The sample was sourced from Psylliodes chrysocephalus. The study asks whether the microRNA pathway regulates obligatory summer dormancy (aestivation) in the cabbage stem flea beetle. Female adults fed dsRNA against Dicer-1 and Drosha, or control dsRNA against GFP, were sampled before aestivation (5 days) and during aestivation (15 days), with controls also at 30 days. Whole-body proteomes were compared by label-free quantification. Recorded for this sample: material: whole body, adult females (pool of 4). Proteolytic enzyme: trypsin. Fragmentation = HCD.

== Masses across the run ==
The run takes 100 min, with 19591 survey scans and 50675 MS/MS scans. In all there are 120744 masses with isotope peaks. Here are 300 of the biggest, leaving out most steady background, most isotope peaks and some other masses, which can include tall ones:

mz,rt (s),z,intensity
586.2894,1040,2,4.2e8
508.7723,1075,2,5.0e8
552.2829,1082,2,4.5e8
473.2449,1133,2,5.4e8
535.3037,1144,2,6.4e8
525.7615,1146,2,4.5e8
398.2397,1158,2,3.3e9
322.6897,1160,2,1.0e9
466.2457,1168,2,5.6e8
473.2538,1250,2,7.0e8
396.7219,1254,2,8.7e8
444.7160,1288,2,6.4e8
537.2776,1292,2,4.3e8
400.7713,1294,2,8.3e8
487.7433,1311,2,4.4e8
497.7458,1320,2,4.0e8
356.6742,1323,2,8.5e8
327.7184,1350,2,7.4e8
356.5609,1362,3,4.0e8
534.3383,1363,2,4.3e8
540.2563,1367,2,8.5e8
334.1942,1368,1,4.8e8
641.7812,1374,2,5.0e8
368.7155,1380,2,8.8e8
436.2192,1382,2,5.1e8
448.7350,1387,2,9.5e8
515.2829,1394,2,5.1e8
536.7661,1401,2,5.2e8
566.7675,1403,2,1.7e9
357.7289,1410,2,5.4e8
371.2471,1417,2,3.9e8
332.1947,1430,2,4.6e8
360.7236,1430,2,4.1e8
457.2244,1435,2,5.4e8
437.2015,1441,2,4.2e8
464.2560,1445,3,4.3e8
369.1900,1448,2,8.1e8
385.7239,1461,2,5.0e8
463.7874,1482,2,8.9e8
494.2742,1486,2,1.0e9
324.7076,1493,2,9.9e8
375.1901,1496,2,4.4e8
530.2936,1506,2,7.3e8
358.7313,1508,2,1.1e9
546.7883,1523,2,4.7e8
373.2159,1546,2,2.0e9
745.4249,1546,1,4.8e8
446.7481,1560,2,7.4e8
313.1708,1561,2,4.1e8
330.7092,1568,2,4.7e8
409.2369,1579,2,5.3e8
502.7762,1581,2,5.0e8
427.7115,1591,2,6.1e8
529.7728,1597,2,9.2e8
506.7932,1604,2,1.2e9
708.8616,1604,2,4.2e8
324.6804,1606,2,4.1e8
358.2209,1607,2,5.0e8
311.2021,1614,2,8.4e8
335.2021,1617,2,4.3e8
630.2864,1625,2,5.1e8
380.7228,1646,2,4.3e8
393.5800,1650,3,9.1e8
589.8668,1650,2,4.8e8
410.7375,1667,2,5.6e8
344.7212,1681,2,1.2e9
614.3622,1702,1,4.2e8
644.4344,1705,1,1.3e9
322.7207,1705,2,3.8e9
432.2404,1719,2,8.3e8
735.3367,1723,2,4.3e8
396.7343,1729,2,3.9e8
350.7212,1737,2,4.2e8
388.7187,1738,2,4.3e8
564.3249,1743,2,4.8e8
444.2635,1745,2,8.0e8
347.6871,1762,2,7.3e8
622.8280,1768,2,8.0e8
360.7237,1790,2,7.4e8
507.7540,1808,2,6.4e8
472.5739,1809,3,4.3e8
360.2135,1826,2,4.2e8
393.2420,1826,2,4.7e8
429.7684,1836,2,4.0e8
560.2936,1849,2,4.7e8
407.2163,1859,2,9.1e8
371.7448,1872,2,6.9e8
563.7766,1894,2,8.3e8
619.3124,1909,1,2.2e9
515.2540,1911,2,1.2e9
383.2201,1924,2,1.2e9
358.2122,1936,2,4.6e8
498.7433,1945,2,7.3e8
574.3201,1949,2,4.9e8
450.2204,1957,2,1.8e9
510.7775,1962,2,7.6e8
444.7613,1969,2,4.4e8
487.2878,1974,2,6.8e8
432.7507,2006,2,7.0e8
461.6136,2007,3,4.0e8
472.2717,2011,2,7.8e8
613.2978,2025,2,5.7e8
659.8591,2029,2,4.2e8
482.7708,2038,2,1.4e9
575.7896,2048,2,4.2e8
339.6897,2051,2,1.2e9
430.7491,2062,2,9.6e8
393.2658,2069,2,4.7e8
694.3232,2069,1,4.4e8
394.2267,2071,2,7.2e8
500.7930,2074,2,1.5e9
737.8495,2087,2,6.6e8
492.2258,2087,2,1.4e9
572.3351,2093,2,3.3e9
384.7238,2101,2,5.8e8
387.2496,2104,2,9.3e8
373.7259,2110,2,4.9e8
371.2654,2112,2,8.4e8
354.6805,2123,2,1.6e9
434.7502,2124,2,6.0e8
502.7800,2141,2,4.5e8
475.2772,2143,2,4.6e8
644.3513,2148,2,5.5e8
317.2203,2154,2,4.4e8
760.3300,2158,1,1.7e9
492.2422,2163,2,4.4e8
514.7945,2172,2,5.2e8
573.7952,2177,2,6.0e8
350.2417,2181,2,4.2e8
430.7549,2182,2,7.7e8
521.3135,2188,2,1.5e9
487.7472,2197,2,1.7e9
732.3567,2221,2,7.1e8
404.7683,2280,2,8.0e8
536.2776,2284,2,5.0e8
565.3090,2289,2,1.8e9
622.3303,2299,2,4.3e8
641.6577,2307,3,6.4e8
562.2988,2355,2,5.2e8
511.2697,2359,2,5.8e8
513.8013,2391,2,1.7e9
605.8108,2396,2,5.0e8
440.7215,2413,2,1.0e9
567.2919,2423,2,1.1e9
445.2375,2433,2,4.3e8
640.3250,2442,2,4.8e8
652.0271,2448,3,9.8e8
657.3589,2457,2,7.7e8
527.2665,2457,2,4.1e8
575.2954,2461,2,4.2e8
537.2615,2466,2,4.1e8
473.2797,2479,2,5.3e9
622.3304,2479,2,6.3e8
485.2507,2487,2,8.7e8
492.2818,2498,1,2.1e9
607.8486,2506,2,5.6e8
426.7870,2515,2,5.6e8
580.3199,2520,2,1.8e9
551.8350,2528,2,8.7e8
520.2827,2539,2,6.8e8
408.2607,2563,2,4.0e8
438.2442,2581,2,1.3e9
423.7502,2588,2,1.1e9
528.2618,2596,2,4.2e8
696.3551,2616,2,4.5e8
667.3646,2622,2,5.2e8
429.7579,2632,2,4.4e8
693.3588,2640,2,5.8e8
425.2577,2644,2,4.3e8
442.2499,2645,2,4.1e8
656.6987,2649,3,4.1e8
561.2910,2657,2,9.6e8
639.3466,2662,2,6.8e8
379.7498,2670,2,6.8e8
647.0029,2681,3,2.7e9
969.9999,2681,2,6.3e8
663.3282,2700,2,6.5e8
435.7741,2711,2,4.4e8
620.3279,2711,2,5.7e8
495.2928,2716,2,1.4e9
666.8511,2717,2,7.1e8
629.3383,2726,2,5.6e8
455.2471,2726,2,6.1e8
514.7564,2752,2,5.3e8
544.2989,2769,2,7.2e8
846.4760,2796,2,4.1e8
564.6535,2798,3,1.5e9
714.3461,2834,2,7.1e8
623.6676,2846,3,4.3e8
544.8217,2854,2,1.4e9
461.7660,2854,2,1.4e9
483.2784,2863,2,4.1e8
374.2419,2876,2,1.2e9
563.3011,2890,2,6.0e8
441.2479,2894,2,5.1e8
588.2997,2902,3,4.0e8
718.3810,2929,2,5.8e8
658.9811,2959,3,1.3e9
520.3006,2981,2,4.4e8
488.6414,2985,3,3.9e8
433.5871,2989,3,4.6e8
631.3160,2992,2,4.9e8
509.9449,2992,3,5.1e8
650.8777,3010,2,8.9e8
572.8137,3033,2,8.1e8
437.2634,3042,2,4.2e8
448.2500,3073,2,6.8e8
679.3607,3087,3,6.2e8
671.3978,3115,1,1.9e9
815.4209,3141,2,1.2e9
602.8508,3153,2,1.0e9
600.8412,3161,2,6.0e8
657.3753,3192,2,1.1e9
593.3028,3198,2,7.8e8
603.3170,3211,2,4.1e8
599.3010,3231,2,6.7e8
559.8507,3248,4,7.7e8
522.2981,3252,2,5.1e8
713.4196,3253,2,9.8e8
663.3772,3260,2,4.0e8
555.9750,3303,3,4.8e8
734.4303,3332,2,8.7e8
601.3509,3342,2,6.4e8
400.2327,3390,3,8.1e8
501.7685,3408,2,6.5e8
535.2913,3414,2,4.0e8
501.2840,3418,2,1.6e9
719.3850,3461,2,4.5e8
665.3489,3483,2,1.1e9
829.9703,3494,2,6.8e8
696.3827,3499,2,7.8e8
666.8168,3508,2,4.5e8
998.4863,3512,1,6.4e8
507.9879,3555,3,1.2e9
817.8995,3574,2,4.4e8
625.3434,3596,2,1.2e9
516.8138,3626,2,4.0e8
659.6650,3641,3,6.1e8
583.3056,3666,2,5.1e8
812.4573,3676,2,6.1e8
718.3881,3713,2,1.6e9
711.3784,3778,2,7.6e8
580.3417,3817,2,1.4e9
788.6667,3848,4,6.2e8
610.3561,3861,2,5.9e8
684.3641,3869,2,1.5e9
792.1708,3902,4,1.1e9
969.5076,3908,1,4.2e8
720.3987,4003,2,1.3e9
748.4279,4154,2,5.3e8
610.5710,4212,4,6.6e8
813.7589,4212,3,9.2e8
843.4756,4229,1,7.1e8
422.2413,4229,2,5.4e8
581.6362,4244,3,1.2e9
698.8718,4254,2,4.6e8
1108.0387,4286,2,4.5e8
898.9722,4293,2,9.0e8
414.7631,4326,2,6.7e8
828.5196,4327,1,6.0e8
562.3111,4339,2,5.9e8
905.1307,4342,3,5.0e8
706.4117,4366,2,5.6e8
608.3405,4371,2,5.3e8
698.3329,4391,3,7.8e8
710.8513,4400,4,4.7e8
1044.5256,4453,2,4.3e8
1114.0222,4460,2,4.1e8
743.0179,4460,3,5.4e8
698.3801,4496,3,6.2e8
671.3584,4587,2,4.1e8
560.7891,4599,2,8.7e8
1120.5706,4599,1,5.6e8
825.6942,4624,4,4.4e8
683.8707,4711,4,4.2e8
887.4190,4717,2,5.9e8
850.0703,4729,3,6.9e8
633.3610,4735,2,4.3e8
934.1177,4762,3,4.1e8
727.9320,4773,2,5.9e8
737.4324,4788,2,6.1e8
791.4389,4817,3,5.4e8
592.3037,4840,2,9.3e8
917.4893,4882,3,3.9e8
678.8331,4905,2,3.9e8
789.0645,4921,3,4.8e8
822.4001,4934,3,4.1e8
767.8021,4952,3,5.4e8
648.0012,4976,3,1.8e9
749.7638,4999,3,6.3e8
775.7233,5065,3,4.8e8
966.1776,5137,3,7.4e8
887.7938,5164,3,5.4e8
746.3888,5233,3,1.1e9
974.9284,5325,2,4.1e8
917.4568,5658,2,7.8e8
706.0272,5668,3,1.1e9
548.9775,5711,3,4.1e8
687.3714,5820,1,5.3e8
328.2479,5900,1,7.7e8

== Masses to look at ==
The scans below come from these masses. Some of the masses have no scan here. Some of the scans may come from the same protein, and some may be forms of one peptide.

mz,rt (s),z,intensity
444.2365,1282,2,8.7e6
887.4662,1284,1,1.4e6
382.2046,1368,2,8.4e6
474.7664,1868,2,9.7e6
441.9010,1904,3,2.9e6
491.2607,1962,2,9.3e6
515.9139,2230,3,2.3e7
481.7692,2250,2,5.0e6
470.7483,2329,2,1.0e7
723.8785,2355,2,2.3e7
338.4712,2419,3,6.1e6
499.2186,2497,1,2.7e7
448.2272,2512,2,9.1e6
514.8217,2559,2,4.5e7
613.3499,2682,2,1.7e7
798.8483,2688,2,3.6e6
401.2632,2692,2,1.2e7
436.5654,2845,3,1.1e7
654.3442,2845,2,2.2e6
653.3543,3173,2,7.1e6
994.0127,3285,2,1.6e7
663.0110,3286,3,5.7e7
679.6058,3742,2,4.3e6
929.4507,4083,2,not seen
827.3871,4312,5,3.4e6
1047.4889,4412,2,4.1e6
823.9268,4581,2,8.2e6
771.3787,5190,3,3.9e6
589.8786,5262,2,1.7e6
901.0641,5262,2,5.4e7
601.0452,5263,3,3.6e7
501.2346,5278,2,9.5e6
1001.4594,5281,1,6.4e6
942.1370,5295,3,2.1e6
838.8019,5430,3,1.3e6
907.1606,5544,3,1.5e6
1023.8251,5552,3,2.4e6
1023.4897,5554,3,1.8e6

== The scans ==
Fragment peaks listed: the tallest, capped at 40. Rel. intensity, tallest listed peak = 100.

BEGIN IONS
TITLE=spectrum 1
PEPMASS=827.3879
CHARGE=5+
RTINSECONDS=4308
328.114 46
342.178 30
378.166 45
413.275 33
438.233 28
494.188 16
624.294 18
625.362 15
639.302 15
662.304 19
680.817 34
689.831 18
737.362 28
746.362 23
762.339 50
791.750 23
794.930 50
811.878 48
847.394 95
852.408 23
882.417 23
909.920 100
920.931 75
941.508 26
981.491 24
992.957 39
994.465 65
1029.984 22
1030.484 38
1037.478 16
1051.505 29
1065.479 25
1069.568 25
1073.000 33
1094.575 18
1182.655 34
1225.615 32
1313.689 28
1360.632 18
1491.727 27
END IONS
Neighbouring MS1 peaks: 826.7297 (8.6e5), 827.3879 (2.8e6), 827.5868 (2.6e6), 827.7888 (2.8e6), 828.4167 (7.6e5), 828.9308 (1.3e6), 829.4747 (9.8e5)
Fragment ions: 328.114 is internal PDD; 378.166 is internal VYD; 438.233 is y4; 624.294 is y6; 639.302 is b17³⁺; 680.817 is y14²⁺; 689.831 is b12²⁺; 737.362 is b13-H2O²⁺; 746.362 is b13²⁺; 762.339 is y15²⁺; 811.878 is y16²⁺; 847.394 is y17²⁺; 852.408 is b15²⁺; 909.920 is b16²⁺; 920.931 is y18²⁺; 992.957 is b18-H2O²⁺; 994.465 is y10; 1029.984 is y20²⁺; 1030.484 is y20²⁺ iso1; 1037.478 is b19²⁺; 1051.505 is y11; 1065.479 is y21²⁺; 1073.000 is b20²⁺; 1360.632 is y14; 1491.727 is b13
Best candidate: INMEDSHTHILSLPDDPSAAFFAVYDGHGGAEIADYAGK selected as M+1 90%
Source protein: protein-serine/threonine phosphatase (PSYICH_LOCUS3248, A0A9P0CF31)

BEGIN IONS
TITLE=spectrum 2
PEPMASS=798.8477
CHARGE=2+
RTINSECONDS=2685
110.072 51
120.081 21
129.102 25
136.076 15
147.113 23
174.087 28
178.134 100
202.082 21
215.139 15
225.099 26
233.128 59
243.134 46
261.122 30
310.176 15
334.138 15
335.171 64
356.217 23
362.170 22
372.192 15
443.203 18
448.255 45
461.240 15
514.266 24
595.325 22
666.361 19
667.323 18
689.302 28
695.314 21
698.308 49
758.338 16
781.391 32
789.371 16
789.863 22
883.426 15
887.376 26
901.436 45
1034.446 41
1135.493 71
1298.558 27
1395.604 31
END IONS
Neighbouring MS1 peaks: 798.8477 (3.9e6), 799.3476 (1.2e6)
Fragment ions: 120.081 is immonium F; 129.102 is y1-H2O; 136.076 is immonium Y; 147.113 is y1; 174.087 is a2; 202.082 is b2; 310.176 is y2; 362.170 is internal PYT; 514.266 is y4; 689.302 is y11-H2O²⁺; 698.308 is y11²⁺; 758.338 is y6; 887.376 is y7; 1034.446 is y8; 1135.493 is y9; 1298.558 is y10; 1395.604 is y11
Best candidate: NSPYTFEEDGFYK 99%
Source protein: Cytochrome b5-related protein (PSYICH_LOCUS10420, A0A9P0D0U0)

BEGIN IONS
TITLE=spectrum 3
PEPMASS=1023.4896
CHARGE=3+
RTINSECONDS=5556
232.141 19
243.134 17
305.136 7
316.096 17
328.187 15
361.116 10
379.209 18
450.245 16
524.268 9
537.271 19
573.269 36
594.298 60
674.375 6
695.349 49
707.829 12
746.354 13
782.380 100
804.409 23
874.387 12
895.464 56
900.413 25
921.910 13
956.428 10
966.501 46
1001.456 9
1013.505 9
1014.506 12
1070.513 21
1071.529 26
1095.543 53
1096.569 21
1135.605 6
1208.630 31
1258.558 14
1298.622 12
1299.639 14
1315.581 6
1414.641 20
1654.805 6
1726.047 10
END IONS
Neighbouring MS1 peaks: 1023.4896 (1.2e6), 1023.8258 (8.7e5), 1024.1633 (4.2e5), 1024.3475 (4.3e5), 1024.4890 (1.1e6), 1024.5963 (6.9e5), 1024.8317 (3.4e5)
Fragment ions: 232.141 is y2; 243.134 is internal LE; 328.187 is b3; 361.116 is internal DMN; 379.209 is y3; 450.245 is y4; 537.271 is y5; 573.269 is b5; 594.298 is y6; 695.349 is y7; 782.380 is y8; 895.464 is y9; 900.413 is b8; 966.501 is y10; 1001.456 is b9; 1095.543 is y11; 1208.630 is y12; 1258.558 is b11; 1315.581 is b12; 1414.641 is b13; 1654.805 is y16
Best candidate: LVDMNPTETQEGVMDSLLEALSTGSAFGR 99%
Source protein: Protein diaphanous (PSYICH_LOCUS12218, A0A9P0D1X6)

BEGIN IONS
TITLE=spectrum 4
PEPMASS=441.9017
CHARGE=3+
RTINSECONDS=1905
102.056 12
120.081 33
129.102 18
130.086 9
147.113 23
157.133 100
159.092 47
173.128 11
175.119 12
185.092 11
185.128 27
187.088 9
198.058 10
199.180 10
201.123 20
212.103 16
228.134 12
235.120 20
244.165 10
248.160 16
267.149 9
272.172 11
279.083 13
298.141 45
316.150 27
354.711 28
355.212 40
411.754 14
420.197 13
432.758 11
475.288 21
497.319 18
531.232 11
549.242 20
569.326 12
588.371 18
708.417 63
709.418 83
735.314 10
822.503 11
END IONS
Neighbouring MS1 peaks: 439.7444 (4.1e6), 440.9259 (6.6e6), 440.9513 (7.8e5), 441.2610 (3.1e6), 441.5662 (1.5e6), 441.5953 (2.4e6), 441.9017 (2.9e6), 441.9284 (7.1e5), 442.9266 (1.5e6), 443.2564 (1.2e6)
Fragment ions: 102.056 is immonium E; 129.102 is y1-H2O; 130.086 is y1-NH3; 147.113 is y1; 159.092 is immonium W; 212.103 is internal PGG; 235.120 is b2; 248.160 is y2; 420.197 is b5; 475.288 is y4; 531.232 is b6-H2O; 549.242 is b6; 588.371 is y5; 735.314 is b7
Best candidate: HPGGAEWLNLTK selected as M+1 99%
Source protein: Cytochrome b5-related protein (PSYICH_LOCUS10420, A0A9P0D0U0)

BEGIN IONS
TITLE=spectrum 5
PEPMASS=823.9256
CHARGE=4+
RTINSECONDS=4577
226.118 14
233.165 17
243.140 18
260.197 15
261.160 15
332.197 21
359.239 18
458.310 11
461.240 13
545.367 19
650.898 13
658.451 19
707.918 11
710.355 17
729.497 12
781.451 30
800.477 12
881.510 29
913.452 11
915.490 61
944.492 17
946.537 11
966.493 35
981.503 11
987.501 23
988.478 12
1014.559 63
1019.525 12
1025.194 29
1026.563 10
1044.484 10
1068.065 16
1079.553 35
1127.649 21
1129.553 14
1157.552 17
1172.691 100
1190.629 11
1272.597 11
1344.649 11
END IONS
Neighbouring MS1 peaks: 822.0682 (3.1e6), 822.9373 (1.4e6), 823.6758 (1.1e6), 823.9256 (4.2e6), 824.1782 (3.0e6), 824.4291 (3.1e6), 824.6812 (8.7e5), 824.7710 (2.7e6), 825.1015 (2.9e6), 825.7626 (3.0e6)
Fragment ions: 233.165 is internal FL-CO; 260.197 is y2; 261.160 is internal FL; 332.197 is b3; 461.240 is b4; 545.367 is y5; 650.898 is y13²⁺; 658.451 is y6; 707.918 is y14²⁺; 729.497 is y7; 781.451 is y15²⁺; 881.510 is y17²⁺; 913.452 is b8; 944.492 is y26³⁺; 987.501 is y27³⁺; 1025.194 is y28³⁺; 1044.484 is b9; 1068.065 is y20²⁺; 1172.691 is y12; 1272.597 is b11
Best candidate: AFLELDSHMLDEESLFNKPSGTTAITALIK selected as M+1 99%
Source protein: protein-serine/threonine phosphatase (PSYICH_LOCUS3248, A0A9P0CF31)

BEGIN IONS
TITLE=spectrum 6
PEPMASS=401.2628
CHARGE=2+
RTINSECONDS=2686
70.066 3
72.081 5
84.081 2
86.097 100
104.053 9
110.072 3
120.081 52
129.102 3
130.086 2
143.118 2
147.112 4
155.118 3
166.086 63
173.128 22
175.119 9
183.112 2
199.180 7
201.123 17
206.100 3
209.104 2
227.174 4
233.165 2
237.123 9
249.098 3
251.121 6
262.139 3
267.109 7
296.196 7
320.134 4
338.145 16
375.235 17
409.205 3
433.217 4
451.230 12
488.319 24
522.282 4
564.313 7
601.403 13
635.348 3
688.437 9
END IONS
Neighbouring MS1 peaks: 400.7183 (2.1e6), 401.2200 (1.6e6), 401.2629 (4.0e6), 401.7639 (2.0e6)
Fragment ions: 86.097 is immonium L/I; 173.128 is a2; 175.119 is y1; 183.112 is b2-H2O; 199.180 is internal IL-CO; 201.123 is b2; 227.174 is internal IL; 296.196 is b3-H2O; 375.235 is y3; 488.319 is y4; 601.403 is y5; 688.437 is y6
Best candidate: LSILSLR 99%
Source protein: Fatty acyl-CoA reductase (PSYICH_LOCUS503, A0A9P0CHH5)

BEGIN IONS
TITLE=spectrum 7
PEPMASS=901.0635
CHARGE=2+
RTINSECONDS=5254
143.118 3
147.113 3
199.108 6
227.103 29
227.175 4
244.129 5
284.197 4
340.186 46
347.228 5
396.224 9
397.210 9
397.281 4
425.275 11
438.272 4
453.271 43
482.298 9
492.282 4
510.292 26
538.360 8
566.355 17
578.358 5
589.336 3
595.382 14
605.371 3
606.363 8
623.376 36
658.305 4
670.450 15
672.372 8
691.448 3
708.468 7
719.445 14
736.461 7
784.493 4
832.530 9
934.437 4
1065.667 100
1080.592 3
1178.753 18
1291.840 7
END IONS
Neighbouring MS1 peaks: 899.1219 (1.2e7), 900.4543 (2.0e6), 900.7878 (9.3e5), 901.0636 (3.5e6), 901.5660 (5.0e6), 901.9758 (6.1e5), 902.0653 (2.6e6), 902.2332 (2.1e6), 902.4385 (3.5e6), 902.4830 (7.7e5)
Fragment ions: 143.118 is a2; 147.113 is y1; 199.108 is internal PE-CO; 227.103 is internal PE; 227.175 is internal LL; 340.186 is internal IPE; 347.228 is y3; 396.224 is internal PALN; 397.210 is b4; 438.272 is internal LNPL; 453.271 is internal IPEL; 482.298 is a5; 492.282 is b5-H2O; 510.292 is b5; 566.355 is internal PELLI; 595.382 is a6; 605.371 is b6-H2O; 606.363 is internal PALNPL; 623.376 is b6; 670.450 is y6; 708.468 is a7; 736.461 is b7; 784.493 is y7; 1065.667 is y10; 1178.753 is y11; 1291.840 is y12
Best candidate: GIPELLIPALNPLILSK 99%
Source protein: Uncharacterized protein (PSYICH_LOCUS333, A0A9P0G6H4)

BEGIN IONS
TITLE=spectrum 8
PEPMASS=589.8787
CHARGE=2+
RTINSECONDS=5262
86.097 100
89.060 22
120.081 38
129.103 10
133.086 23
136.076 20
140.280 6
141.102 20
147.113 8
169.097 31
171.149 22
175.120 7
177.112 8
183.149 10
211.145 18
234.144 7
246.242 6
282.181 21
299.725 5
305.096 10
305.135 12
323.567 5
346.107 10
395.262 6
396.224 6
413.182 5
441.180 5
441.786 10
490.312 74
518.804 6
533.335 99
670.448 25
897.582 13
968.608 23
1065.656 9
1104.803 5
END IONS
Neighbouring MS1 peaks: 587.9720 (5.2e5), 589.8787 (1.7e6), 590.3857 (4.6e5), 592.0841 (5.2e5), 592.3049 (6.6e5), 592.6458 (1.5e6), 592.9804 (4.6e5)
Against scan 7, the neutral mass is about 622.37 Da lighter. The two peak together, so the shorter may have broken off the longer in the ion source. Recurring here: that scan's y1, y6 and y10.
Fragment ions: 86.097 is immonium L/I; 129.103 is y1-H2O; 141.102 is internal PA-CO; 147.113 is y1; 169.097 is internal PA; 183.149 is a2; 211.145 is b2; 234.144 is y2; 282.181 is b3; 395.262 is b4; 396.224 is internal PALN; 533.335 is y10²⁺; 670.448 is y6; 897.582 is y8; 968.608 is y9; 1065.656 is y10
Best candidate: IPALNPLILSK 99%
Source protein: Uncharacterized protein (PSYICH_LOCUS333, A0A9P0G6H4)

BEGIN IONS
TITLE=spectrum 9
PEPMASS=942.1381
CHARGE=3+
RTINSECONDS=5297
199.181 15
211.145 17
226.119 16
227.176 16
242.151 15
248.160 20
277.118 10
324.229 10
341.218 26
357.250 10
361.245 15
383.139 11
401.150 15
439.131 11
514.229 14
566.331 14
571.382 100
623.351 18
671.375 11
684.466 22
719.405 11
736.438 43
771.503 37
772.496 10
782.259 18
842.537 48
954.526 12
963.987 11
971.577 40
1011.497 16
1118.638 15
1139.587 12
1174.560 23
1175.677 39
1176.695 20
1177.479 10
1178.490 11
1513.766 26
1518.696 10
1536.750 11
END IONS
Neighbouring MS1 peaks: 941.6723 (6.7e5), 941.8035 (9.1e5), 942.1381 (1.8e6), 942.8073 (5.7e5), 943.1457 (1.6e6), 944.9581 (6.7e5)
Fragment ions: 199.181 is a2; 211.145 is internal LP; 226.119 is internal PQ; 227.176 is b2; 248.160 is y2; 277.118 is internal FE; 324.229 is internal LPL; 341.218 is b3; 361.245 is y3; 439.131 is internal C(+57.02)DY; 566.331 is b5; 571.382 is y5; 623.351 is b6; 684.466 is y6; 719.405 is b7-NH3; 736.438 is b7; 771.503 is y7; 842.537 is y8; 971.577 is y9; 1011.497 is b9; 1118.638 is y10; 1174.560 is b10; 1175.677 is y11; 1536.750 is y14
Best candidate: IINPQGIC(+57.02)DYIDDMGFEASLPLLTK selected as M+1 99%
Source protein: P-type Cu(+) transporter (PSYICH_LOCUS12085, A0A9P0D5W5)

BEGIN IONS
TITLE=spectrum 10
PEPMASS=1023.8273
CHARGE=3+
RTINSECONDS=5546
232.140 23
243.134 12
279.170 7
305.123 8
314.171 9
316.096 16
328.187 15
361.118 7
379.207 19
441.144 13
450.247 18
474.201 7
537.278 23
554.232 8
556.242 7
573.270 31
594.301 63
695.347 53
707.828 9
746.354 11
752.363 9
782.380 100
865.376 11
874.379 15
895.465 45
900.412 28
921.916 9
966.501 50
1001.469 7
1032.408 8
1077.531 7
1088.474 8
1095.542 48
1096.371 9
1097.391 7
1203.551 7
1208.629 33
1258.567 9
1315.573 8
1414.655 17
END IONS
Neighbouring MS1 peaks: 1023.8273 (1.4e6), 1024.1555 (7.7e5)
Fragment ions: 232.140 is y2; 243.134 is internal LE; 314.171 is internal LEA; 328.187 is b3; 361.118 is internal DMN; 379.207 is y3; 450.247 is y4; 537.278 is y5; 556.242 is b5-NH3; 573.270 is b5; 594.301 is y6; 695.347 is y7; 782.380 is y8; 895.465 is y9; 900.412 is b8; 966.501 is y10; 1001.469 is b9; 1077.531 is y11-H2O; 1095.542 is y11; 1208.629 is y12; 1258.567 is b11; 1315.573 is b12; 1414.655 is b13
Best candidate: LVDMNPTETQEGVMDSLLEALSTGSAFGR selected as M+1 99%
Source protein: Protein diaphanous (PSYICH_LOCUS12218, A0A9P0D1X6)

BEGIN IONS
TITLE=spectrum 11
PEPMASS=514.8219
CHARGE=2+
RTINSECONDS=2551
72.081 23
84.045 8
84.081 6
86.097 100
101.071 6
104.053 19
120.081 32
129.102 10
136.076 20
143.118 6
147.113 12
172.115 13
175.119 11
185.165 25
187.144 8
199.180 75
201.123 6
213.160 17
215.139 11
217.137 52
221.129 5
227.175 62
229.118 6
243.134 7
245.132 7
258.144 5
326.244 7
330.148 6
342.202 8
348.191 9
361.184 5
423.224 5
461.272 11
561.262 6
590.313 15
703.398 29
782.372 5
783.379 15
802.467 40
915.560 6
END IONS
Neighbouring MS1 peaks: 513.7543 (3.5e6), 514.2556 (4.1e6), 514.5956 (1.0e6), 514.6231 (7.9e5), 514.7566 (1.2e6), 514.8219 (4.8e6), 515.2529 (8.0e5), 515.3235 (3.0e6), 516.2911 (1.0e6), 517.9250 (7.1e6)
Fragment ions: 72.081 is immonium V; 84.045 is immonium E-H2O; 84.081 is immonium K-NH3; 86.097 is immonium L/I; 129.102 is y1-H2O; 147.113 is y1; 185.165 is internal LV-CO; 199.180 is a2; 213.160 is internal LV; 215.139 is internal LE-CO; 227.175 is b2; 243.134 is internal LE; 326.244 is b3; 342.202 is internal VLE; 348.191 is y3; 461.272 is y4; 590.313 is y5; 703.398 is y6; 802.467 is y7
Best candidate: ILVLEINSK 99%
Source protein: Uncharacterized protein (PSYICH_LOCUS333, A0A9P0G6H4)

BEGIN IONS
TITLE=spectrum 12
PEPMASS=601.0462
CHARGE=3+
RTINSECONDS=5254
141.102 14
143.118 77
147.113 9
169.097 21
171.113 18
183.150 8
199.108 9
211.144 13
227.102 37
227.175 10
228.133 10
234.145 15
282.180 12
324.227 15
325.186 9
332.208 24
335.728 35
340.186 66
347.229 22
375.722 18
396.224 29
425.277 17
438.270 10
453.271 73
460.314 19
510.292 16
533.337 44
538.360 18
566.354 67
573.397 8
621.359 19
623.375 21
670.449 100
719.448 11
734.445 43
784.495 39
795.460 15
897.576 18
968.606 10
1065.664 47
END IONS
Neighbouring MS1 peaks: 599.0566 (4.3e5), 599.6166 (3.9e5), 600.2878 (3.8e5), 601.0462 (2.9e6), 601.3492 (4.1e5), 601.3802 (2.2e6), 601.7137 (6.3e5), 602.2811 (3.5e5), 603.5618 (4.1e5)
The same neutral mass as scan 7, at another charge and at about the same time. The peaks in common include that scan's b5, b6, y1, y3, y6, y7 and y10.
Fragment ions: 141.102 is internal PA-CO; 143.118 is a2; 147.113 is y1; 169.097 is internal PA; 171.113 is b2; 183.150 is internal IP-CO; 199.108 is internal PE-CO; 211.144 is internal IP; 227.102 is internal PE; 227.175 is internal LL; 228.133 is internal LN; 234.145 is y2; 282.180 is internal IPA; 324.227 is internal LIP; 325.186 is internal LNP; 335.728 is y6²⁺; 340.186 is internal IPE; 347.229 is y3; 396.224 is internal PALN; 438.270 is internal LNPL; 453.271 is internal IPEL; 460.314 is y4; 510.292 is b5; 533.337 is y10²⁺; 566.354 is internal PELLI; 573.397 is y5; 623.375 is b6; 670.449 is y6; 784.495 is y7; 897.576 is y8; 968.606 is y9; 1065.664 is y10
Best candidate: GIPELLIPALNPLILSK 99%
Source protein: Uncharacterized protein (PSYICH_LOCUS333, A0A9P0G6H4)

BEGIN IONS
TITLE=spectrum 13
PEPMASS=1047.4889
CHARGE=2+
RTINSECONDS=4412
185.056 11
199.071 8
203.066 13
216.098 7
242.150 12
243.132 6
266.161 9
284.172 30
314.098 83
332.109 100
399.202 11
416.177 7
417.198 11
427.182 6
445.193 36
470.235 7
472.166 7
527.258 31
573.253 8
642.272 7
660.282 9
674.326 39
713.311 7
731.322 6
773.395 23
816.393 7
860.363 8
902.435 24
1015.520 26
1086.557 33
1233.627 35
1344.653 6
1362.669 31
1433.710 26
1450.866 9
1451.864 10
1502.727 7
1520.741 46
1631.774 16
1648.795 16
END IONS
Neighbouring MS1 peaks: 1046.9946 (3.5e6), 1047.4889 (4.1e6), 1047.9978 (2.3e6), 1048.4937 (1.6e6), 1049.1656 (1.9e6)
Fragment ions: no assignments
Best candidate: no peptide assigned

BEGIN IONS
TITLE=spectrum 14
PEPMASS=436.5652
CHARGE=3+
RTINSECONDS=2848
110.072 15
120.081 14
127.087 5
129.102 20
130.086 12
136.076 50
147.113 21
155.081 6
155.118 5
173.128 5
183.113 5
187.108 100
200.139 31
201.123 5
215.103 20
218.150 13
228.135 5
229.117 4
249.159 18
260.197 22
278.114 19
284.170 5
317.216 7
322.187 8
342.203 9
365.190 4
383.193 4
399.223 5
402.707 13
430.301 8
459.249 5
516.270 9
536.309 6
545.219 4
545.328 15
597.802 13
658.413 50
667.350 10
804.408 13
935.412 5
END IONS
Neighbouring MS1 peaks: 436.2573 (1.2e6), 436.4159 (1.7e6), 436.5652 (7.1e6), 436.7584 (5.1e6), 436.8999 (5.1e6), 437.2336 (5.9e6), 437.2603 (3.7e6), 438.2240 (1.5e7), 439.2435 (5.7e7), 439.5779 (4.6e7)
Fragment ions: 110.072 is immonium H; 120.081 is immonium F; 129.102 is y1-H2O; 130.086 is y1-NH3; 136.076 is immonium Y; 147.113 is y1; 249.159 is a2; 260.197 is y2; 365.190 is internal NLH; 402.707 is y6²⁺; 459.249 is y7²⁺; 516.270 is y8²⁺; 536.309 is y4; 545.219 is internal HMFE; 597.802 is y9²⁺; 667.350 is y5; 804.408 is y6
Best candidate: LYNLHMFELK 99%
Source protein: Uncharacterized protein (PSYICH_LOCUS333, A0A9P0G6H4)
Apparently also in the isolation window: DVLDIVAK, 2+, precursor 436.76. Ions: 215.103 is b2; 218.150 is y2; 317.216 is y3; 430.301 is y4; 545.328 is y5; 658.413 is y6

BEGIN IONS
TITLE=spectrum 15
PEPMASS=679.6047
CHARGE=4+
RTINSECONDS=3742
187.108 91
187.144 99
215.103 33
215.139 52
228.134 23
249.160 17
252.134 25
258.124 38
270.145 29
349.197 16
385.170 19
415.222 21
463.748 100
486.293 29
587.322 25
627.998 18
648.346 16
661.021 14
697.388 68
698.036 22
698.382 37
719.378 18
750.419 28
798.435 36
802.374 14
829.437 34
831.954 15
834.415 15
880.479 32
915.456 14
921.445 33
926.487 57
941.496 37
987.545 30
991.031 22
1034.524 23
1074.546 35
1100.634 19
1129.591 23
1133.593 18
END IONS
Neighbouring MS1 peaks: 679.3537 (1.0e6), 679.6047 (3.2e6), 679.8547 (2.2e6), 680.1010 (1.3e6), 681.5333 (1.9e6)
Fragment ions: 187.144 is a2; 215.139 is b2; 252.134 is internal PAT-H2O; 270.145 is internal PAT; 349.197 is y6²⁺; 486.293 is y4; 697.388 is y6; 798.435 is y7; 1074.546 is y9
Best candidate: TIIAM(+15.99)ENDKVPATLQFETPNPEIK 40%

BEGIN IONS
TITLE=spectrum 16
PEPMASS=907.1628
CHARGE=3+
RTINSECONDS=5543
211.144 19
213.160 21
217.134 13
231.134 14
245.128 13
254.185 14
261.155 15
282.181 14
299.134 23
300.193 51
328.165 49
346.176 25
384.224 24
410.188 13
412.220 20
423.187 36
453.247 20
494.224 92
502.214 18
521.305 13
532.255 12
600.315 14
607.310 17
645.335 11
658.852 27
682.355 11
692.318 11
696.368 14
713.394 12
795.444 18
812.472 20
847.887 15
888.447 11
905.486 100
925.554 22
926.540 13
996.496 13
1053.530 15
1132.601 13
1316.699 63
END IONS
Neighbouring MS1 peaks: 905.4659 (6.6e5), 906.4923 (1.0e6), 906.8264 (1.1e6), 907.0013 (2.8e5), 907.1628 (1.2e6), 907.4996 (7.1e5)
Fragment ions: 213.160 is b2; 261.155 is y2; 299.134 is internal PSGG; 328.165 is internal PFT-H2O; 346.176 is internal PFT; 384.224 is internal VVAN; 412.220 is internal PSGGI; 453.247 is y7²⁺; 521.305 is y4; 532.255 is internal PWTF; 645.335 is internal PWTFI; 658.852 is y12²⁺; 682.355 is b7-NH3; 795.444 is b8-NH3; 812.472 is b8; 905.486 is y7; 925.554 is b9; 1316.699 is y12
Best candidate: LVVANMALLPFTMPSGGIPWTFINK selected as M+2 90%
Source protein: Fatty acyl-CoA reductase (PSYICH_LOCUS503, A0A9P0CHH5)

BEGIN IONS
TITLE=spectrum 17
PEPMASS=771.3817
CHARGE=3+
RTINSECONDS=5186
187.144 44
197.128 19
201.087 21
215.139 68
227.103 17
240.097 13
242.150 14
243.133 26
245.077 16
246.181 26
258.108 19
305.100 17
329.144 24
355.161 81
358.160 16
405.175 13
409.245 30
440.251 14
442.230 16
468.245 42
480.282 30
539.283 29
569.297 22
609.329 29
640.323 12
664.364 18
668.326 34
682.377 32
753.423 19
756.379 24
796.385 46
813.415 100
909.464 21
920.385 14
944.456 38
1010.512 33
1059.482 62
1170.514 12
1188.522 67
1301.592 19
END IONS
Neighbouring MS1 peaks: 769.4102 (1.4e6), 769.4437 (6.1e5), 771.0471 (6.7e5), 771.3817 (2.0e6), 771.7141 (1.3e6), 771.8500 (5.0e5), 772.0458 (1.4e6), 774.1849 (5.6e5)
Fragment ions: 187.144 is a2; 197.128 is b2-H2O; 201.087 is internal AE; 215.139 is b2; 227.103 is internal PE; 240.097 is internal EQ-H2O; 242.150 is internal QI; 243.133 is internal IE; 245.077 is internal ED; 246.181 is y2; 258.108 is internal EQ; 329.144 is internal AEQ; 355.161 is internal PEQ; 358.160 is internal IED; 405.175 is internal GFEA; 409.245 is y3; 442.230 is internal EQIA; 468.245 is internal PEQI; 480.282 is y4; 539.283 is internal PEQIA; 569.297 is b5; 609.329 is y5; 664.364 is b6-H2O; 668.326 is internal PEQIAE; 682.377 is b6; 796.385 is y7-NH3; 813.415 is y7; 944.456 is y8; 1010.512 is b9; 1059.482 is y9; 1170.514 is y10-H2O; 1188.522 is y10
Best candidate: ITPEQIAEQIEDMGFEAYVK selected as M+1 99%
Source protein: P-type Cu(+) transporter (PSYICH_LOCUS12085, A0A9P0D5W5)

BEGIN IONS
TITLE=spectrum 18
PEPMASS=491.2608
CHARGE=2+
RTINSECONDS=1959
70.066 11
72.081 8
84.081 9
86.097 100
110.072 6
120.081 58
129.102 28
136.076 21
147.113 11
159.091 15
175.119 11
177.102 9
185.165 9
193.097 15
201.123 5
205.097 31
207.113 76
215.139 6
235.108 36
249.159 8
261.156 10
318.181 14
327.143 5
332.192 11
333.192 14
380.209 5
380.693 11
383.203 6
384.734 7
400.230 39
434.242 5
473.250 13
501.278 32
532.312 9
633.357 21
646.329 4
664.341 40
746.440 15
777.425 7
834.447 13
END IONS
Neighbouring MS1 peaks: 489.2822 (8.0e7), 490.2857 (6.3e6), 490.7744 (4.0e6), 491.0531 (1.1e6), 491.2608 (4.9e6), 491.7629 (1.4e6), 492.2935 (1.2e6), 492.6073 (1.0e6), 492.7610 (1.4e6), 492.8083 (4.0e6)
Fragment ions: 70.066 is immonium P; 86.097 is immonium L/I; 120.081 is immonium F; 136.076 is immonium Y; 175.119 is y1; 177.102 is a2; 205.097 is b2; 318.181 is b3; 380.209 is y7-H2O²⁺; 383.203 is y4-NH3; 400.230 is y4; 501.278 is y5; 646.329 is y6-H2O; 664.341 is y6; 777.425 is y7; 834.447 is y8
Best candidate: FGLYTPGAR 99%
Source protein: coproporphyrinogen oxidase (PSYICH_LOCUS5007, A0A9P0CPK1)
Apparently also in the isolation window: SFITSIANK, 2+, precursor 490.77. Ions: 147.113 is y1; 235.108 is b2; 261.156 is y2; 332.192 is y3; 532.312 is y5; 633.357 is y6; 746.440 is y7

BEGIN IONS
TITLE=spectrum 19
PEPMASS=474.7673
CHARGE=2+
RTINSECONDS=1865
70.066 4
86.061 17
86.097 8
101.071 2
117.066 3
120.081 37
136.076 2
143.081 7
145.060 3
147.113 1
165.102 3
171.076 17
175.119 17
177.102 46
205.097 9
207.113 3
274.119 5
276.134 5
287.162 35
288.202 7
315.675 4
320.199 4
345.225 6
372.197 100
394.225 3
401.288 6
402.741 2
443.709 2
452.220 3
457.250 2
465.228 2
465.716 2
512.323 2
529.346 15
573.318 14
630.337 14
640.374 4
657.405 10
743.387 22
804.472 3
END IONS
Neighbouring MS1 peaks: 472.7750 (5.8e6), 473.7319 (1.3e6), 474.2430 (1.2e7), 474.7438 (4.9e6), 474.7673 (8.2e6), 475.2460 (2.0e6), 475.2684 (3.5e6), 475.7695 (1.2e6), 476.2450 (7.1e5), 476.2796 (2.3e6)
Fragment ions: 86.097 is immonium L/I; 101.071 is immonium Q; 117.066 is a2; 120.081 is immonium F; 145.060 is b2; 175.119 is y1; 274.119 is b3-H2O; 288.202 is y2; 394.225 is y6-NH3²⁺; 401.288 is y3; 402.741 is y6²⁺; 512.323 is y4-NH3; 529.346 is y4; 640.374 is y5-NH3; 657.405 is y5; 804.472 is y6
Best candidate: GSFQQLIR 99%
Source protein: Cytochrome b5-related protein (PSYICH_LOCUS10420, A0A9P0D0U0)

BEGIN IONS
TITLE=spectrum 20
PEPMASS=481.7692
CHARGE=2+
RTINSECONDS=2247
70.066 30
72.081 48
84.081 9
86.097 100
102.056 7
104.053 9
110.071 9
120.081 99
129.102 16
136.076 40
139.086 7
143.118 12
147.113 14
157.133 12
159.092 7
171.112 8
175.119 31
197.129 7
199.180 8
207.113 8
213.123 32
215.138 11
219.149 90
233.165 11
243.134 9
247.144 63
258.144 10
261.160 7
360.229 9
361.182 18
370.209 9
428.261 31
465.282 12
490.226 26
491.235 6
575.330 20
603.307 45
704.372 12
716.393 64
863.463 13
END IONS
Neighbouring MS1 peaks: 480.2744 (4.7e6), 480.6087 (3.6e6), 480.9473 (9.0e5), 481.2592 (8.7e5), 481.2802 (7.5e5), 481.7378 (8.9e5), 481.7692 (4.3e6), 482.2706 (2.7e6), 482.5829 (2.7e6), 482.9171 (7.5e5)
Fragment ions: 72.081 is immonium V; 86.097 is immonium L/I; 102.056 is immonium E; 120.081 is immonium F; 175.119 is y1; 215.138 is internal LE-CO; 219.149 is a2; 233.165 is internal FL-CO; 243.134 is internal LE; 247.144 is b2; 261.160 is internal FL; 360.229 is b3; 361.182 is y3; 490.226 is y4; 603.307 is y5; 716.393 is y6; 863.463 is y7
Best candidate: VFLLEGER 99%
Source protein: Fatty acyl-CoA reductase (PSYICH_LOCUS503, A0A9P0CHH5)

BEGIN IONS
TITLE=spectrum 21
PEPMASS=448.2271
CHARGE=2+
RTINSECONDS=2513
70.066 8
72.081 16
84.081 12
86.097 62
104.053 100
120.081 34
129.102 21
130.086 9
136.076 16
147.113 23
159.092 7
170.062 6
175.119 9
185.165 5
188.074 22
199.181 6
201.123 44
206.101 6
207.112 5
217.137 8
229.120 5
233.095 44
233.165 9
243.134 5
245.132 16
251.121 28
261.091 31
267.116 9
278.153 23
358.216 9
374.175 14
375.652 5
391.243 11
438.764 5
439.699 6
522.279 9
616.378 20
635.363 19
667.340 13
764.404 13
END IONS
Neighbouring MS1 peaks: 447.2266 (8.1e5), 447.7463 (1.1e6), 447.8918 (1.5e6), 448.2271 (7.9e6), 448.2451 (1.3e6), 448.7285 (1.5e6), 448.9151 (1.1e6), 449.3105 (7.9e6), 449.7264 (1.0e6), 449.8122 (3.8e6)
Fragment ions: 84.081 is immonium K-NH3; 86.097 is immonium L/I; 104.053 is immonium M; 129.102 is y1-H2O; 130.086 is y1-NH3; 147.113 is y1; 217.137 is internal LM-CO; 233.095 is a2; 243.134 is internal EL; 245.132 is internal LM; 261.091 is b2; 278.153 is y2; 358.216 is internal LMI; 374.175 is b3; 522.279 is y4; 635.363 is y5; 764.404 is y6
Best candidate: MELMIMK 99%
Source protein: coproporphyrinogen oxidase (PSYICH_LOCUS5007, A0A9P0CPK1)

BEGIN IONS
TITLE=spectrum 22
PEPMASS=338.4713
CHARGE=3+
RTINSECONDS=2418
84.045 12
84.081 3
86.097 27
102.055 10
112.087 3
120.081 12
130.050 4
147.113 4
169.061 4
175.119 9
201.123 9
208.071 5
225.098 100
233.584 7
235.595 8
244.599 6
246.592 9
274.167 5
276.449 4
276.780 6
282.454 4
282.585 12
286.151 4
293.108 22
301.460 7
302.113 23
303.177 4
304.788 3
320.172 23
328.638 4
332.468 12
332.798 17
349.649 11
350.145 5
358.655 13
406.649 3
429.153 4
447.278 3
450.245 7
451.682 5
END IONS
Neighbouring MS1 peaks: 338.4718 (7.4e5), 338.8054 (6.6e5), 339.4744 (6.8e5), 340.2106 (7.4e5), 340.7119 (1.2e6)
Fragment ions: no assignments
Best candidate: no reliable match

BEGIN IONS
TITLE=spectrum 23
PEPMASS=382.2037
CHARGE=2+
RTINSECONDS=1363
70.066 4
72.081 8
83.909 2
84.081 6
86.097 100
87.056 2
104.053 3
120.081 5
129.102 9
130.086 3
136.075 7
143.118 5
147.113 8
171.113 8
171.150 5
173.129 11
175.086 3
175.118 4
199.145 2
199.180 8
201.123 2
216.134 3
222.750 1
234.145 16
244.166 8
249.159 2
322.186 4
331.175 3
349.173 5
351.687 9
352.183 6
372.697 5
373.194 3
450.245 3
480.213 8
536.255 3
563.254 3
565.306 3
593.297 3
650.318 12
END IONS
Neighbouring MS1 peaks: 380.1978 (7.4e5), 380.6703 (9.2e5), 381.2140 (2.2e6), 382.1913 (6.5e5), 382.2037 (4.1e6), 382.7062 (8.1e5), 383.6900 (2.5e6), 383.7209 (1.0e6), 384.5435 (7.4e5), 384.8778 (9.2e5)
Fragment ions: 84.081 is immonium K-NH3; 86.097 is immonium L/I; 104.053 is immonium M; 129.102 is y1-H2O; 130.086 is y1-NH3; 143.118 is a2; 147.113 is y1; 171.113 is b2; 216.134 is y2-H2O; 234.145 is y2; 349.173 is y3; 480.213 is y4; 593.297 is y5; 650.318 is y6
Best candidate: LGIMDSK 99%
Source protein: Uncharacterized protein (PSYICH_LOCUS7077, A0A9P0G8S9)

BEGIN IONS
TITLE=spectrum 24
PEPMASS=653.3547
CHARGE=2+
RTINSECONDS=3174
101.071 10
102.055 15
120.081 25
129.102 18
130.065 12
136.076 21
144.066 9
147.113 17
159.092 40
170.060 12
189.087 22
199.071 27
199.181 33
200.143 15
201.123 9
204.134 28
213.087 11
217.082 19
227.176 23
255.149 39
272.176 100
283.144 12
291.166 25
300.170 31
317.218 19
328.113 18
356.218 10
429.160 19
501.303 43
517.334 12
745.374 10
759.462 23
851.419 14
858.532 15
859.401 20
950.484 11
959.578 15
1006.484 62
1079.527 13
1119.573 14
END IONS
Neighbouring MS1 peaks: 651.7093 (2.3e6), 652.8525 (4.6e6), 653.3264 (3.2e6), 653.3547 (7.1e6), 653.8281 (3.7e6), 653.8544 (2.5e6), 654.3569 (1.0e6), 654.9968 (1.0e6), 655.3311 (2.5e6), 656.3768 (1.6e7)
Fragment ions: 102.055 is immonium E; 129.102 is y1-H2O; 147.113 is y1; 189.087 is a2; 199.071 is b2-H2O; 204.134 is y2; 217.082 is b2; 317.218 is y3; 328.113 is b3-H2O; 429.160 is b4-H2O; 517.334 is y5; 759.462 is y7; 858.532 is y8; 959.578 is y9
Best candidate: DTETVELTVLGK selected as M+1 90%
Apparently also in the isolation window: WLFNDEPISGK, 2+, precursor 653.33. Ions: 291.166 is y3; 300.170 is b2; 501.303 is y5; 745.374 is y7; 1006.484 is y9; 1119.573 is y10

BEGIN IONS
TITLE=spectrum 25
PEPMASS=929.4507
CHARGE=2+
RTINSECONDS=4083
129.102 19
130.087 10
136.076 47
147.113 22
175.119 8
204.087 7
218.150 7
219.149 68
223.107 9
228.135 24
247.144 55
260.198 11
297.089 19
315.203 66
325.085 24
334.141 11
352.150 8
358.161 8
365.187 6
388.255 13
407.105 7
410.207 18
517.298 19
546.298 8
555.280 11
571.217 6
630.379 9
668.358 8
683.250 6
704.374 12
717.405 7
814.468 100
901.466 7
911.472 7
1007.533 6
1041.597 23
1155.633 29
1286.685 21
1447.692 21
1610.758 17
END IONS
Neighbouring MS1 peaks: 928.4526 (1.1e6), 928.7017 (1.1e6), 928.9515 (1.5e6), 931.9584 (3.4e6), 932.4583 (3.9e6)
Fragment ions: no assignments
Best candidate: unknown

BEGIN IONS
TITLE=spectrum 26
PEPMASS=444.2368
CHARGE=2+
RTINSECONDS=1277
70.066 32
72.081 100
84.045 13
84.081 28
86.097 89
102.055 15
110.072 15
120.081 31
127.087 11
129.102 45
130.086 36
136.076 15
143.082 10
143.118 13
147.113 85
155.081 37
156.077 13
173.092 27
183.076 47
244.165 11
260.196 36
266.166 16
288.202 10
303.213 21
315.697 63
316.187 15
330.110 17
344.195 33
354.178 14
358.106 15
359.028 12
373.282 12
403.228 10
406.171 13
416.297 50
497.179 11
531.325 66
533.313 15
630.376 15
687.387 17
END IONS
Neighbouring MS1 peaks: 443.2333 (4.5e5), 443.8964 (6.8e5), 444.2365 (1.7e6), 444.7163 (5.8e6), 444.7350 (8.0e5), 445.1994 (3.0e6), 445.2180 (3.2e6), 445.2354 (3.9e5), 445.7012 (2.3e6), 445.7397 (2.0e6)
Fragment ions: 70.066 is immonium P; 84.045 is immonium E-H2O; 84.081 is immonium K-NH3; 86.097 is immonium L/I; 102.055 is a1; 127.087 is internal GP-CO; 129.102 is y1-H2O; 130.086 is y1-NH3; 147.113 is y1; 155.081 is internal GP; 173.092 is a2; 183.076 is b2-H2O; 260.196 is y2; 344.195 is y6²⁺; 373.282 is y3; 497.179 is b5-H2O; 533.313 is y4; 687.387 is y6
Best candidate: EAGPC(+57.02)IIK 98%
Source protein: Uncharacterized protein (PSYICH_LOCUS333, A0A9P0G6H4)

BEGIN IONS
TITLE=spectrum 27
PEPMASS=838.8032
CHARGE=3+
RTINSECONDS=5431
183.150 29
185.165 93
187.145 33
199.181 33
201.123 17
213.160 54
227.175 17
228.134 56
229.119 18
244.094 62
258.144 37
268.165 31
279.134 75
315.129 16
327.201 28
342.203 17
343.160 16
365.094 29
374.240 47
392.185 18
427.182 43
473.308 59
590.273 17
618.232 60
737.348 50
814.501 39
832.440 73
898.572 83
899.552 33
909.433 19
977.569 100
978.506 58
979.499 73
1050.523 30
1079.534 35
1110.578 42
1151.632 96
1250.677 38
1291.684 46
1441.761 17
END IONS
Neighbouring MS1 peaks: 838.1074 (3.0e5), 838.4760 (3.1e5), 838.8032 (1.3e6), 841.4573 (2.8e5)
Fragment ions: 185.165 is a2; 213.160 is b2; 315.129 is internal ENA; 327.201 is b3; 342.203 is internal LEV; 898.572 is y8; 1151.632 is y20²⁺; 1291.684 is y11
Best candidate: VLNENALEVIKDFMPVLTEVIK 55%
Source protein: Uncharacterized protein (PSYICH_LOCUS333, A0A9P0G6H4), if the peptide is right

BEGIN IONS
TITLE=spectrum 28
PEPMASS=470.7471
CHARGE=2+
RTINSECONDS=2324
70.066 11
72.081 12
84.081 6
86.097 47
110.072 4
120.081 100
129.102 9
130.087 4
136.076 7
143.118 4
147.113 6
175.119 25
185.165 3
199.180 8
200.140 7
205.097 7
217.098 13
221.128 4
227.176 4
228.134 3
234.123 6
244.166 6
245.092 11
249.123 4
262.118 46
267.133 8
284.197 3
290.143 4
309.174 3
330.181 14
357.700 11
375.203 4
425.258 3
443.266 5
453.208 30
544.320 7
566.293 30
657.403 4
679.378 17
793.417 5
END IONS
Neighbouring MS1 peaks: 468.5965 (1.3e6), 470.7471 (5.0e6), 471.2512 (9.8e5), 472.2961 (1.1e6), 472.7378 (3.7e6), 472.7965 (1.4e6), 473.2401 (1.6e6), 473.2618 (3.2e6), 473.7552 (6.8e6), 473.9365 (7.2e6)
Fragment ions: 86.097 is immonium L/I; 120.081 is immonium F; 136.076 is immonium Y; 175.119 is y1; 199.180 is internal LI-CO; 200.140 is internal NL-CO; 227.176 is internal LI; 228.134 is internal NL; 234.123 is a2; 245.092 is b2-NH3; 262.118 is b2; 290.143 is y2; 375.203 is b3; 453.208 is y3; 566.293 is y4; 679.378 is y5; 793.417 is y6
Best candidate: FNLIYDR 65%; else FNILYDR 30%
Source protein: coproporphyrinogen oxidase (PSYICH_LOCUS5007, A0A9P0CPK1)

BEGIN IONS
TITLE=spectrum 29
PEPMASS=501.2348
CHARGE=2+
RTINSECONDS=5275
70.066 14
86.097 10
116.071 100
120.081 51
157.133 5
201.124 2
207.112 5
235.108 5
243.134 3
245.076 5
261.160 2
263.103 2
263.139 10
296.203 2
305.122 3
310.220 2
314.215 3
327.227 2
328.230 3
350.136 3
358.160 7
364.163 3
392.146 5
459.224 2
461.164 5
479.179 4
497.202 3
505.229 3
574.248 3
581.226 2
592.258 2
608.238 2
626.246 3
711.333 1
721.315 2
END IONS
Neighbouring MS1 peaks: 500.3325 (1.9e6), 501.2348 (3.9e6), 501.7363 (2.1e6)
Fragment ions: 70.066 is immonium P; 86.097 is immonium L/I; 116.071 is y1; 120.081 is immonium F; 207.112 is a2; 235.108 is b2; 243.134 is internal EL; 245.076 is internal DE; 261.160 is internal LF; 263.103 is internal FD; 263.139 is y2; 350.136 is internal SFD; 358.160 is internal DEL; 364.163 is b3-H2O; 392.146 is internal FDE; 479.179 is internal SFDE; 497.202 is b4; 505.229 is internal FDEL; 608.238 is b5-H2O; 626.246 is b5; 721.315 is b6-H2O
Best candidate: FSFDELFP 85%
Source protein: Uncharacterized protein (PSYICH_LOCUS333, A0A9P0G6H4)

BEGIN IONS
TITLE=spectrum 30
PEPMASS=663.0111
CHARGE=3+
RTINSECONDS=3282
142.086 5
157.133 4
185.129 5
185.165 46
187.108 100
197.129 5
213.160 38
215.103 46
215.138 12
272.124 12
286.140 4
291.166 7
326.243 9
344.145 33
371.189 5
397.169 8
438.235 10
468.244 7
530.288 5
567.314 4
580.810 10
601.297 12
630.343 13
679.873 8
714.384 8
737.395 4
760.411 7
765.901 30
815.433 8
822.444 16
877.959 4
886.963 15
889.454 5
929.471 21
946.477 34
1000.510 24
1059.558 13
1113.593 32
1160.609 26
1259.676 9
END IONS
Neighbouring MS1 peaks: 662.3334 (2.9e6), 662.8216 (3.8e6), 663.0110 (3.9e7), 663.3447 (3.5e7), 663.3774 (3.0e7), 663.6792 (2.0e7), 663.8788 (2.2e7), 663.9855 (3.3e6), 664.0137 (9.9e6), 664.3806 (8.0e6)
Fragment ions: 187.108 is a2; 197.129 is internal TI-H2O; 215.103 is b2; 215.138 is internal TI; 272.124 is internal GDV; 286.140 is internal IGD; 344.145 is b3; 530.288 is y9²⁺; 580.810 is y10²⁺; 630.343 is y11²⁺; 679.873 is y12²⁺; 737.395 is y13²⁺; 760.411 is y6; 765.901 is y14²⁺; 822.444 is y15²⁺; 877.959 is y16-H2O²⁺; 886.963 is y16²⁺; 889.454 is y7; 946.477 is y8; 1059.558 is y9; 1160.609 is y10; 1259.676 is y11
Best candidate: DVEIGDVVTIGEC(+57.02)RPLSK 99%
Source protein: Small ribosomal subunit protein uS17 (PSYICH_LOCUS15155, A0A9P0DEX2)
Apparently also in the isolation window: LVLANTLYFSGK, 2+, precursor 663.38. Ions: 213.160 is b2; 291.166 is y3; 326.243 is b3; 438.235 is y4; 601.297 is y5; 714.384 is y6; 815.433 is y7; 929.471 is y8; 1000.510 is y9; 1113.593 is y10

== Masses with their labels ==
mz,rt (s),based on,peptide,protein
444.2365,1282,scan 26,EAGPC(+57.02)IIK,Uncharacterized protein (A0A9P0G6H4)
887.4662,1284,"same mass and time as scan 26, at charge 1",EAGPC(+57.02)IIK,Uncharacterized protein (A0A9P0G6H4)
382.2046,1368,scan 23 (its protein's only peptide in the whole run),LGIMDSK,Uncharacterized protein (A0A9P0G8S9) (rests on one peptide)
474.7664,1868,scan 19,GSFQQLIR,Cytochrome b5-related protein (A0A9P0D0U0)
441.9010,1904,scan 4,HPGGAEWLNLTK selected as M+1,Cytochrome b5-related protein (A0A9P0D0U0)
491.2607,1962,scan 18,FGLYTPGAR,coproporphyrinogen oxidase (A0A9P0CPK1)
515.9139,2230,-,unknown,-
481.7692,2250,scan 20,VFLLEGER,Fatty acyl-CoA reductase (A0A9P0CHH5)
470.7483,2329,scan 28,FNLIYDR (I or L uncertain),coproporphyrinogen oxidase (A0A9P0CPK1)
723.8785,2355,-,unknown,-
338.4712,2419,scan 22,unknown,-
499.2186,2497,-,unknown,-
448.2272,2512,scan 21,MELMIMK,coproporphyrinogen oxidase (A0A9P0CPK1)
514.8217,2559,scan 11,ILVLEINSK,Uncharacterized protein (A0A9P0G6H4)
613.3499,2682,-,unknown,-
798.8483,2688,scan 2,NSPYTFEEDGFYK,Cytochrome b5-related protein (A0A9P0D0U0)
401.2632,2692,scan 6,LSILSLR,Fatty acyl-CoA reductase (A0A9P0CHH5)
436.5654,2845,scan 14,LYNLHMFELK,Uncharacterized protein (A0A9P0G6H4)
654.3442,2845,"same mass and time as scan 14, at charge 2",LYNLHMFELK,Uncharacterized protein (A0A9P0G6H4)
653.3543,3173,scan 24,DTETVELTVLGK selected as M+1,-
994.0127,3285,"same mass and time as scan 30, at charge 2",DVEIGDVVTIGEC(+57.02)RPLSK,Small ribosomal subunit protein uS17 (A0A9P0DEX2)
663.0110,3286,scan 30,DVEIGDVVTIGEC(+57.02)RPLSK,Small ribosomal subunit protein uS17 (A0A9P0DEX2)
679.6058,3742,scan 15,TIIAM(+15.99)ENDKVPATLQFETPNPEIK (only a guess),-
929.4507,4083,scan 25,unknown,-
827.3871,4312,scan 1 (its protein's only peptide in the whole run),INMEDSHTHILSLPDDPSAAFFAVYDGHGGAEIADYAGK selected as M+1,protein-serine/threonine phosphatase (A0A9P0CF31) (rests on one peptide)
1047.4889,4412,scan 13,unknown,-
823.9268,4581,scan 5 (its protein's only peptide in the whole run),AFLELDSHMLDEESLFNKPSGTTAITALIK selected as M+1,protein-serine/threonine phosphatase (A0A9P0CF31) (rests on one peptide)
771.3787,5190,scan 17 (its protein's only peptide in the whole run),ITPEQIAEQIEDMGFEAYVK selected as M+1,P-type Cu(+) transporter (A0A9P0D5W5) (rests on one peptide)
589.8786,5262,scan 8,IPALNPLILSK,Uncharacterized protein (A0A9P0G6H4)
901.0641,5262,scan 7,GIPELLIPALNPLILSK,Uncharacterized protein (A0A9P0G6H4)
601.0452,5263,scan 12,GIPELLIPALNPLILSK,Uncharacterized protein (A0A9P0G6H4)
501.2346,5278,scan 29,FSFDELFP,Uncharacterized protein (A0A9P0G6H4)
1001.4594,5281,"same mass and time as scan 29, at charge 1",FSFDELFP,Uncharacterized protein (A0A9P0G6H4)
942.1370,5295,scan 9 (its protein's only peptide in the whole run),IINPQGIC(+57.02)DYIDDMGFEASLPLLTK selected as M+1,P-type Cu(+) transporter (A0A9P0D5W5) (rests on one peptide)
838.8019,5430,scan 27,VLNENALEVIKDFMPVLTEVIK (uncertain),"Uncharacterized protein (A0A9P0G6H4), if the peptide is right"
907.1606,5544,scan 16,LVVANMALLPFTMPSGGIPWTFINK selected as M+2,Fatty acyl-CoA reductase (A0A9P0CHH5)
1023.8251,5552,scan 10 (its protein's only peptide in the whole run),LVDMNPTETQEGVMDSLLEALSTGSAFGR selected as M+1,Protein diaphanous (A0A9P0D1X6) (rests on one peptide)
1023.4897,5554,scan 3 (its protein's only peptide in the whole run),LVDMNPTETQEGVMDSLLEALSTGSAFGR,Protein diaphanous (A0A9P0D1X6) (rests on one peptide)

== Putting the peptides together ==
- Scans 1 and 5: 2 peptides of protein-serine/threonine phosphatase (PSYICH_LOCUS3248, A0A9P0CF31). These scans cover residues 34-72 and 96-125 of its 317 residues.
- Scans 2, 4 and 19: 3 peptides of Cytochrome b5-related protein (PSYICH_LOCUS10420, A0A9P0D0U0). These scans cover residues 62-73, 107-119 and 418-425 of its 441 residues.
- Scans 6, 16 and 20: 3 peptides of Fatty acyl-CoA reductase (PSYICH_LOCUS503, A0A9P0CHH5). These scans cover residues 718-724, 727-751 and 796-803 of its 858 residues.
- Scans 7, 8, 11, 12, 14, 26 and 29: 6 peptides of Uncharacterized protein (PSYICH_LOCUS333, A0A9P0G6H4). These scans cover residues 34-41, 53-69, 86-95, 127-135 and 234-241 of its 241 residues. Scan 27 may belong here too.
- Scans 9 and 17: 2 peptides of P-type Cu(+) transporter (PSYICH_LOCUS12085, A0A9P0D5W5). These scans cover residues 109-133 and 186-205 of its 1215 residues.
- Scans 18, 21 and 28: 3 peptides of coproporphyrinogen oxidase (PSYICH_LOCUS5007, A0A9P0CPK1). These scans cover residues 70-76, 310-316 and 320-328 of its 382 residues.